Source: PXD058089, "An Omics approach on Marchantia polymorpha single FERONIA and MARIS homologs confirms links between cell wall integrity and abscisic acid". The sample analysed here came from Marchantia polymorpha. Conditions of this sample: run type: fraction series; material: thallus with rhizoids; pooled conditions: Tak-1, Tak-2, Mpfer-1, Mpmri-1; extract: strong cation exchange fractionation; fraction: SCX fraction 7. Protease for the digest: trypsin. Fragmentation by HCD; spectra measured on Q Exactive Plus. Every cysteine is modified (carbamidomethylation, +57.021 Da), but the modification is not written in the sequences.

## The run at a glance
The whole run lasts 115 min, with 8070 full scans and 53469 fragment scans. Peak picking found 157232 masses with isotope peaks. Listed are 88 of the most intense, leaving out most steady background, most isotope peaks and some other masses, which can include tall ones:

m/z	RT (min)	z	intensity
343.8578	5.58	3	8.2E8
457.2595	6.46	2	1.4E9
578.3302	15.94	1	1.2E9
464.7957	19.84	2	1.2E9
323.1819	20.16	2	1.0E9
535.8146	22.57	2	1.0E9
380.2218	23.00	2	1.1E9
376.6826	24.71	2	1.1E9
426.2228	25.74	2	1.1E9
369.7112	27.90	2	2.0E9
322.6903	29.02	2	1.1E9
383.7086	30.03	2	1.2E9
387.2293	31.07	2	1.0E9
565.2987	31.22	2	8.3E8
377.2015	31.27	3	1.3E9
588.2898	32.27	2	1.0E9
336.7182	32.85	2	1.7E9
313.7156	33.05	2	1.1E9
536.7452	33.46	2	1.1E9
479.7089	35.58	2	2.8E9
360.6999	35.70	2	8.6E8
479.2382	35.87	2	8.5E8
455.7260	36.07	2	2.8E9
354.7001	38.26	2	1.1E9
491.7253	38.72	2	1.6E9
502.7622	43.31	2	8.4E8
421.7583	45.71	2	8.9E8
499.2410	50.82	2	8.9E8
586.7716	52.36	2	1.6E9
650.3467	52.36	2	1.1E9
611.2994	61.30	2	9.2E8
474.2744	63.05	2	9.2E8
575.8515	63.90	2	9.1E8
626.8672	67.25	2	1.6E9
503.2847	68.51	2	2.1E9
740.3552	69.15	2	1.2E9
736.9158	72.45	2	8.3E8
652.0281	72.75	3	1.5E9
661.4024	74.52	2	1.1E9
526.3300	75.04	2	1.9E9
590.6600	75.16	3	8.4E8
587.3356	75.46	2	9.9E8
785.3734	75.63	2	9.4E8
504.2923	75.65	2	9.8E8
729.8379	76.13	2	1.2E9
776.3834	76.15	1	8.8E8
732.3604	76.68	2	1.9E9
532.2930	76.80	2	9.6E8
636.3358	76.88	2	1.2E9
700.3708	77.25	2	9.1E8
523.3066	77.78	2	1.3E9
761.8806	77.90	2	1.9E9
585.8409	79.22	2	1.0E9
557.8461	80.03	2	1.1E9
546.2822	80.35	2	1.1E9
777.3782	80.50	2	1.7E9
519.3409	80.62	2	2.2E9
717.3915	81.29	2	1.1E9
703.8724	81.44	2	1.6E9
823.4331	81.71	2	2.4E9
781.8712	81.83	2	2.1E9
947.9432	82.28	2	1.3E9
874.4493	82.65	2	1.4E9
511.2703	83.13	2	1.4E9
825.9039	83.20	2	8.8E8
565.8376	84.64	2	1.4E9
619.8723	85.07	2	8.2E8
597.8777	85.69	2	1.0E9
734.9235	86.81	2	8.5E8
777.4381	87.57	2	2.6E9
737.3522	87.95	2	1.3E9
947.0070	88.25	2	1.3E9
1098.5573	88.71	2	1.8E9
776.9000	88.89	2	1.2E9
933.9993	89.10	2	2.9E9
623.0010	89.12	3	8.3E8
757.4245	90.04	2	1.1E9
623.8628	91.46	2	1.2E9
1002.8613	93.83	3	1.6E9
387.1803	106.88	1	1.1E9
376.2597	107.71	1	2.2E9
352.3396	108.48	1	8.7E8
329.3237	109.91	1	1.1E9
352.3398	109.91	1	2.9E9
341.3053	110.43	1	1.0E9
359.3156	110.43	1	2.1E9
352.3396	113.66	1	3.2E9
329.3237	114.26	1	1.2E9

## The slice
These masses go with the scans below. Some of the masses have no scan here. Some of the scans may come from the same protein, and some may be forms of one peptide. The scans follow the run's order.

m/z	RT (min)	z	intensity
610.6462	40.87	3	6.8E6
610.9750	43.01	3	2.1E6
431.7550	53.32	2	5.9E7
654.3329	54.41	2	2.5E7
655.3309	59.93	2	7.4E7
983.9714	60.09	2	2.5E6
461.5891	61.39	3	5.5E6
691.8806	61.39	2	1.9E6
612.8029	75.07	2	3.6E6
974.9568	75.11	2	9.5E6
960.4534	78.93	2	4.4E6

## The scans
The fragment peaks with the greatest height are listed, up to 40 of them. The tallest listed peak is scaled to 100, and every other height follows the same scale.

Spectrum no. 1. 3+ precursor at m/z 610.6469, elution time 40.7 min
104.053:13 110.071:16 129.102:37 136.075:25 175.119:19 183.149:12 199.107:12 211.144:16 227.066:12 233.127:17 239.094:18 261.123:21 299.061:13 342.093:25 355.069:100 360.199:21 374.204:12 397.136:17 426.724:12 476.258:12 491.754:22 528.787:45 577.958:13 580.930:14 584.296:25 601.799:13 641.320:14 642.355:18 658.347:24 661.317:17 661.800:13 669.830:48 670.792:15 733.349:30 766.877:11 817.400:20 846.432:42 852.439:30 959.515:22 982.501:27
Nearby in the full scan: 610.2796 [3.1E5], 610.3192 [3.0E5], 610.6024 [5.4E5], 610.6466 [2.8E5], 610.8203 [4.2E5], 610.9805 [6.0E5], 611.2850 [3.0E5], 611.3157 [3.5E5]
Assignment: VPTNPTHTPNLNNASPR
Confidence: 90%
Protein: Sec16 Sec23-binding domain-containing protein (Mp_7g09730, A0AAF6BXV6)
Ions assigned: y1 = 175.12, y9 = 982.50, y9++ = 491.75, y14++ = 766.88, y15++ = 817.40, y11-H2O++ = 601.80, immonium H = 110.07

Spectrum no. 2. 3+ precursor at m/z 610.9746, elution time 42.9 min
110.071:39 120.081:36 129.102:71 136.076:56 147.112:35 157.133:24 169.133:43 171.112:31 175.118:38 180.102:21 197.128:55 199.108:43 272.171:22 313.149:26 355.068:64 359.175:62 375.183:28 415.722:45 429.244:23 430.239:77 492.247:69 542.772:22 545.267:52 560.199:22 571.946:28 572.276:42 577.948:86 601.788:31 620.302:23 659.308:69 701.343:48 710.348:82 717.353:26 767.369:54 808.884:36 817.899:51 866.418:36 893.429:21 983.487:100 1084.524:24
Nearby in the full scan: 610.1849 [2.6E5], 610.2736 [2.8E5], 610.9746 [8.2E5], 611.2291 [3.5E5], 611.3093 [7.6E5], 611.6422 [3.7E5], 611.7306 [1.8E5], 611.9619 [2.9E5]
Relative to scan 1, this peptide measures about 0.98 Da heavier. The peaks in common include scan 1's y1. Shifted by that mass, divided by the ion's charge: that scan's y9 to 983.49, y9++ to 492.25, y14++ to 767.37, y15++ to 817.90.
Assignment: VPTNPTHTPNLNN[Deamidated]ASPR
Confidence: 99%
Protein: Sec16 Sec23-binding domain-containing protein (Mp_7g09730, A0AAF6BXV6)
Ions assigned: y1 = 175.12, y2 = 272.17, y4 = 430.24, y5 = 545.27, y6 = 659.31, y9 = 983.49, y9++ = 492.25, y10 = 1084.52, y10++ = 542.77, y13++ = 710.35, y14++ = 767.37, y15++ = 817.90, y16++ = 866.42, y16+++ = 577.95, b2 = 197.13, b13++ = 701.34, y15-H2O++ = 808.88, a2 = 169.13, internal PT-CO = 171.11, internal PT = 199.11, internal PTN = 313.15, immonium H = 110.07

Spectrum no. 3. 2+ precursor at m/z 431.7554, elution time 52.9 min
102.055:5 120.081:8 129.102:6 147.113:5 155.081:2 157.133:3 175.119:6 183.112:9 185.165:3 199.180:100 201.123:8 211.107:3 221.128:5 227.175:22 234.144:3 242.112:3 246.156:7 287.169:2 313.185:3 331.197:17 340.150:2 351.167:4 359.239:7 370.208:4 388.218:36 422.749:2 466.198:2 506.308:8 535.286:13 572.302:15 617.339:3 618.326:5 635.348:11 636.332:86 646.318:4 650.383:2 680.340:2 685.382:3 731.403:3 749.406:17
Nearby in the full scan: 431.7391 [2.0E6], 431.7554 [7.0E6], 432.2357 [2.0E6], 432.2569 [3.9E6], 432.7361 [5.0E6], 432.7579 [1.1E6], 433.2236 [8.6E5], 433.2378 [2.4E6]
Assignment: LITFGPSK
Confidence: 99%
Protein: Sec16 Sec23-binding domain-containing protein (Mp_7g09730, A0AAF6BXV6)
Ions assigned: y1 = 147.11, y2 = 234.14, y3 = 331.20, y4 = 388.22, y5 = 535.29, y6 = 636.33, b2 = 227.18, y1-H2O = 129.10, y3-H2O = 313.19, y4-H2O = 370.21, y6-H2O = 618.33, y7-H2O = 731.40, a2 = 199.18, parent-H2O++ = 422.75, internal GP = 155.08, internal GPS = 242.11, immonium F = 120.08

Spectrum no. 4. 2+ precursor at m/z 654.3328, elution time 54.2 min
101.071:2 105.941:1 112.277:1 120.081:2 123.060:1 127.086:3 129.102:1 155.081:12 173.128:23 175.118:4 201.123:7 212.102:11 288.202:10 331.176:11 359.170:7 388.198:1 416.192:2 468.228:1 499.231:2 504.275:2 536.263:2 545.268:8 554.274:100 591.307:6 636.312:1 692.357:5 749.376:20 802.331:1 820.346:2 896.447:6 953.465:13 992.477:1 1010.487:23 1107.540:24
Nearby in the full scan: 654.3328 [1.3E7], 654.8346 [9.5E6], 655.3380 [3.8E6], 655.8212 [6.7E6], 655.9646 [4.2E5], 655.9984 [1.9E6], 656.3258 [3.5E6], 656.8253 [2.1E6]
Assignment: TVPGGFGTSSEIR
Confidence: 99%
Protein: Sec16 Sec23-binding domain-containing protein (Mp_7g09730, A0AAF6BXV6)
Ions assigned: y1 = 175.12, y2 = 288.20, y4 = 504.28, y5 = 591.31, y6 = 692.36, y7 = 749.38, y8 = 896.45, y9 = 953.47, y10 = 1010.49, y11 = 1107.54, y11++ = 554.27, b2 = 201.12, y9-H2O++ = 468.23, y10-H2O = 992.48, y11-H2O++ = 545.27, a2 = 173.13, internal PG-CO = 127.09, internal PG = 155.08, internal PGG = 212.10, internal PGGF = 359.17, internal PGGFG = 416.19, immonium F = 120.08

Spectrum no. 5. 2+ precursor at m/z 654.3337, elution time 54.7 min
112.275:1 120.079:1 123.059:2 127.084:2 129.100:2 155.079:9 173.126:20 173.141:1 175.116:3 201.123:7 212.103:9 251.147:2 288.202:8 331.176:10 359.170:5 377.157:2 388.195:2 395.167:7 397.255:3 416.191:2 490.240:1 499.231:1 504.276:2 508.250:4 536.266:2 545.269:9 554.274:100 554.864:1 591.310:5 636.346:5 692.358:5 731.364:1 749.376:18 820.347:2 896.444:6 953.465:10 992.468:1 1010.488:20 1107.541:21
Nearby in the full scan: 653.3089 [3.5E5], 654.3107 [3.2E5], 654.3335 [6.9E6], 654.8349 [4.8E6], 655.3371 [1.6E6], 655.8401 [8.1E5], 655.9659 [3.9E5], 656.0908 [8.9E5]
The same precursor as scan 4. The peaks in common include that scan's y5, y6, y7, y8, y9, y10, y11 and y11++.
Assignment: TVPGGFGTSSEIR
Confidence: 99%
Protein: Sec16 Sec23-binding domain-containing protein (Mp_7g09730, A0AAF6BXV6)
Ions assigned: y2 = 288.20, y4 = 504.28, y5 = 591.31, y6 = 692.36, y7 = 749.38, y8 = 896.44, y9 = 953.47, y10 = 1010.49, y11 = 1107.54, y11++ = 554.27, b2 = 201.12, y7-H2O = 731.36, y10-H2O = 992.47, y11-H2O++ = 545.27, a2 = 173.13, internal PGG = 212.10, internal PGGF = 359.17, internal PGGFG = 416.19, immonium F = 120.08

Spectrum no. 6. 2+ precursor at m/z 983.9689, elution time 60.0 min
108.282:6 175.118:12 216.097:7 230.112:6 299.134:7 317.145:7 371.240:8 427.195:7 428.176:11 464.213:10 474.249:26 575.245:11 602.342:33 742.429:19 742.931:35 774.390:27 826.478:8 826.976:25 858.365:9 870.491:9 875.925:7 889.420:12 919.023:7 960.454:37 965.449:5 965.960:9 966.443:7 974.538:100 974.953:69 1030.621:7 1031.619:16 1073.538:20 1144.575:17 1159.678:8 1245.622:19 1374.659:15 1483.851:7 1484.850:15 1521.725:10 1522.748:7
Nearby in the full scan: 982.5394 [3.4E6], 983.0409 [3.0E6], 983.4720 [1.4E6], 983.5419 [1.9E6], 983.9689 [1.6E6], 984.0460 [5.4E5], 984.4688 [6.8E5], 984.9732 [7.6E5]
Assignment: QSTQFETAIADGDKPAMR with an M+1 precursor
Confidence: 99%
Protein: Sec16 Sec23-binding domain-containing protein (Mp_7g09730, A0AAF6BXV6)
Ions assigned: y1 = 175.12, y4 = 474.25, y5 = 602.34, y7 = 774.39, y8 = 889.42, y9 = 960.45, y10 = 1073.54, y11 = 1144.58, y12 = 1245.62, y13 = 1374.66, y14 = 1521.73, y16++ = 875.93, b2 = 216.10, b3 = 317.15, b3-H2O = 299.13, b4-H2O = 427.20, b4-NH3 = 428.18, b5-NH3 = 575.25, parent-NH3++ = 974.95, internal TQ = 230.11, internal STQF = 464.21

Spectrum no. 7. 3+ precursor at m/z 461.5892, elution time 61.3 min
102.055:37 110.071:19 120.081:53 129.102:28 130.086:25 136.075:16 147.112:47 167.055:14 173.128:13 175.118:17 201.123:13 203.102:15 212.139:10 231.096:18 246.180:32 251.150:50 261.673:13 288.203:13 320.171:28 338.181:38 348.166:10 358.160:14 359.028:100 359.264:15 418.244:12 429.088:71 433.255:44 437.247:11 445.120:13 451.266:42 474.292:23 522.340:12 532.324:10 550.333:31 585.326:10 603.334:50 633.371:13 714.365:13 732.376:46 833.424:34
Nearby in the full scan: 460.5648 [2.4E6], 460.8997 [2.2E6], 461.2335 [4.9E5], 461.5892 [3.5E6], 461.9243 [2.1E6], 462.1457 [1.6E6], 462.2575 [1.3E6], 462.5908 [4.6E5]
Assignment: LHSLVTEEDLVK
Confidence: 99%
Protein: Sec16 Sec23-binding domain-containing protein (Mp_7g09730, A0AAF6BXV6)
Ions assigned: y1 = 147.11, y2 = 246.18, y3 = 359.26, y4 = 474.29, y5 = 603.33, y6 = 732.38, y7 = 833.42, b2 = 251.15, b3 = 338.18, b4 = 451.27, b5 = 550.33, y1-H2O = 129.10, y1-NH3 = 130.09, y5-H2O = 585.33, y6-H2O = 714.37, b3-H2O = 320.17, b4-H2O = 433.26, b5-H2O = 532.32, b6-H2O = 633.37, a5 = 522.34, internal SL-CO = 173.13, internal SL = 201.12, internal TE-CO = 203.10, internal TE = 231.10, internal EDL = 358.16, internal HSLV = 437.25, immonium E = 102.06, immonium H = 110.07

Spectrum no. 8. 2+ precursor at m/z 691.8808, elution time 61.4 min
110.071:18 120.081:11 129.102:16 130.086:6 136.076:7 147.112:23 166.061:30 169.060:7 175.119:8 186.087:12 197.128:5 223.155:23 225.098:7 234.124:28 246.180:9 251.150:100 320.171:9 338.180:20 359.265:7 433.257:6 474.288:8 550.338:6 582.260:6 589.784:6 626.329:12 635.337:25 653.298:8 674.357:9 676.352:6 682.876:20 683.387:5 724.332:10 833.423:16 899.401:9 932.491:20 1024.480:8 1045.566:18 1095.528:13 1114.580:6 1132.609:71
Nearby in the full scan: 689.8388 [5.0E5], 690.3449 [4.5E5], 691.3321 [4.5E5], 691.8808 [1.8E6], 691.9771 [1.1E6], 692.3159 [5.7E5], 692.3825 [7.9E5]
Same neutral mass as scan 7, at another charge and at about the same time. Recurring here: scan 7's b2, b3, b5, y1, y2, y3, y4 and y7.
Assignment: LHSLVTEEDLVK
Confidence: 99%
Protein: Sec16 Sec23-binding domain-containing protein (Mp_7g09730, A0AAF6BXV6)
Ions assigned: y1 = 147.11, y2 = 246.18, y3 = 359.27, y4 = 474.29, y7 = 833.42, y8 = 932.49, y9 = 1045.57, y10 = 1132.61, y11++ = 635.34, b2 = 251.15, b3 = 338.18, b5 = 550.34, b9 = 1024.48, y1-H2O = 129.10, y1-NH3 = 130.09, y11-H2O++ = 626.33, b3-H2O = 320.17, b4-H2O = 433.26, a2 = 223.16, parent-H2O++ = 682.88, internal HS = 225.10, immonium H = 110.07

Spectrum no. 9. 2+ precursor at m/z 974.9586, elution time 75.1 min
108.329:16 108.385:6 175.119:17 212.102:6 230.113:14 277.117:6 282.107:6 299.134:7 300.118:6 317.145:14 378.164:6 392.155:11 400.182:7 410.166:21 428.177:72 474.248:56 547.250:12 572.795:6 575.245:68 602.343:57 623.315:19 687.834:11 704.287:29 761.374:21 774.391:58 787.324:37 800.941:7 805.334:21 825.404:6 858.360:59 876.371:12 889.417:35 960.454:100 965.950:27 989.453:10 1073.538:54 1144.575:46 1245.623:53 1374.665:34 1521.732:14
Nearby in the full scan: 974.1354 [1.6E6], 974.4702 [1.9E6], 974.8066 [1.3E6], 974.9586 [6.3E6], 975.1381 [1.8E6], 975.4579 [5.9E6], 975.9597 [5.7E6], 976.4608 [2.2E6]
Assignment: [Gln->pyro-Glu]-QSTQFETAIADGDKPAMR
Confidence: 99%
Protein: Sec16 Sec23-binding domain-containing protein (Mp_7g09730, A0AAF6BXV6)
Ions assigned: y1 = 175.12, y4 = 474.25, y5 = 602.34, y7 = 774.39, y8 = 889.42, y9 = 960.45, y10 = 1073.54, y11 = 1144.58, y11++ = 572.80, y12 = 1245.62, y12++ = 623.32, y13 = 1374.67, y13++ = 687.83, y14 = 1521.73, y14++ = 761.37, y15++ = 825.40, b3 = 300.12, b4 = 428.18, b5 = 575.25, b6 = 704.29, b7 = 805.33, b8 = 876.37, b9 = 989.45, b3-H2O = 282.11, b4-H2O = 410.17, b7-H2O = 787.32, b8-H2O = 858.36, a4 = 400.18, a5 = 547.25, parent-H2O++ = 965.95, internal TQ-H2O = 212.10, internal TQ = 230.11, internal FE = 277.12, internal STQ-H2O = 299.13, internal STQ = 317.15, internal FET = 378.16

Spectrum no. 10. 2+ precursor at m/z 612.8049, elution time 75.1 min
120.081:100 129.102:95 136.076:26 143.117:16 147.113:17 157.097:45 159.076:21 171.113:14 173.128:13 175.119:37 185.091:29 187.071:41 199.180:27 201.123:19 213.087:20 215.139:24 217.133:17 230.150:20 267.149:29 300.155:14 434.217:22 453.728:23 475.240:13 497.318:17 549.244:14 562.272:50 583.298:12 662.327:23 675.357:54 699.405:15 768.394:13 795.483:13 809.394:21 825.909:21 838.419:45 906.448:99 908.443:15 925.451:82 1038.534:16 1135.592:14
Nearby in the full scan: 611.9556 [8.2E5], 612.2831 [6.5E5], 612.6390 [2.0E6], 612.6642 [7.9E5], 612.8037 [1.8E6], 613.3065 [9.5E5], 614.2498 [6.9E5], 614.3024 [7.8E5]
Assignment: GEISYLSWNR
Confidence: 99%
Protein: Sec16 Sec23-binding domain-containing protein (Mp_7g09730, A0AAF6BXV6)
Ions assigned: y1 = 175.12, y3 = 475.24, y4 = 562.27, y5 = 675.36, y6 = 838.42, y7 = 925.45, y8 = 1038.53, b2 = 187.07, b3 = 300.16, a2 = 159.08, immonium Y = 136.08

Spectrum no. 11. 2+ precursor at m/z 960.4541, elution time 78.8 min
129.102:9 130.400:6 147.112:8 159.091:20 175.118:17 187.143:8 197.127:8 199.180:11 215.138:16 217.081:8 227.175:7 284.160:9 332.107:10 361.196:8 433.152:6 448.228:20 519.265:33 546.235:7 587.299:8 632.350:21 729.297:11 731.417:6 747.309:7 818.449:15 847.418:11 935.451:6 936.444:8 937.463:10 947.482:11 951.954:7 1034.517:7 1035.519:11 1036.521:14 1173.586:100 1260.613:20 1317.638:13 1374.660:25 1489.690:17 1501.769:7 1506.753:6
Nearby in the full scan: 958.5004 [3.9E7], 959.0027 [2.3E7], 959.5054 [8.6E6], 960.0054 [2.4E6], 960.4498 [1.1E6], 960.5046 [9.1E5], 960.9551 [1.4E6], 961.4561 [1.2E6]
Assignment: LTSEDGGSPEESVIASWR
Confidence: 99%
Protein: Sec16 Sec23-binding domain-containing protein (Mp_7g09730, A0AAF6BXV6)
Ions assigned: y1 = 175.12, y2 = 361.20, y3 = 448.23, y4 = 519.27, y5 = 632.35, y6 = 731.42, y7 = 818.45, y8 = 947.48, y10 = 1173.59, y10++ = 587.30, y11 = 1260.61, y12 = 1317.64, y13 = 1374.66, y14 = 1489.69, b2 = 215.14, b5 = 546.24, b8 = 747.31, b2-H2O = 197.13, b3-H2O = 284.16, b8-H2O = 729.30, a2 = 187.14, internal SE = 217.08, internal SED = 332.11, internal TSED = 433.15, immonium W = 159.09

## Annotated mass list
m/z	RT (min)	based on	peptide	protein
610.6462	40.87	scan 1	VPTNPTHTPNLNNASPR	Sec16 Sec23-binding domain-containing protein (A0AAF6BXV6)
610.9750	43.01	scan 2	VPTNPTHTPNLNN[Deamidated]ASPR	Sec16 Sec23-binding domain-containing protein (A0AAF6BXV6)
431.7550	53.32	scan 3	LITFGPSK	Sec16 Sec23-binding domain-containing protein (A0AAF6BXV6)
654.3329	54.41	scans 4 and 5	TVPGGFGTSSEIR	Sec16 Sec23-binding domain-containing protein (A0AAF6BXV6)
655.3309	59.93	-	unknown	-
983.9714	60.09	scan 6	QSTQFETAIADGDKPAMR with an M+1 precursor	Sec16 Sec23-binding domain-containing protein (A0AAF6BXV6)
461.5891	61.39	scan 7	LHSLVTEEDLVK	Sec16 Sec23-binding domain-containing protein (A0AAF6BXV6)
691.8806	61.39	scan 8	LHSLVTEEDLVK	Sec16 Sec23-binding domain-containing protein (A0AAF6BXV6)
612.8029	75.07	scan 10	GEISYLSWNR	Sec16 Sec23-binding domain-containing protein (A0AAF6BXV6)
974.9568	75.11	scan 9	[Gln->pyro-Glu]-QSTQFETAIADGDKPAMR	Sec16 Sec23-binding domain-containing protein (A0AAF6BXV6)
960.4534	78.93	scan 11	LTSEDGGSPEESVIASWR	Sec16 Sec23-binding domain-containing protein (A0AAF6BXV6)

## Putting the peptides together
- Scans 1, 2, 3, 4, 5, 6, 7, 8, 9, 10 and 11: 7 peptides of Sec16 Sec23-binding domain-containing protein (Mp_7g09730, A0AAF6BXV6). These scans cover residues 104-121, 156-182, 383-390 and 392-434 of its 1165 residues.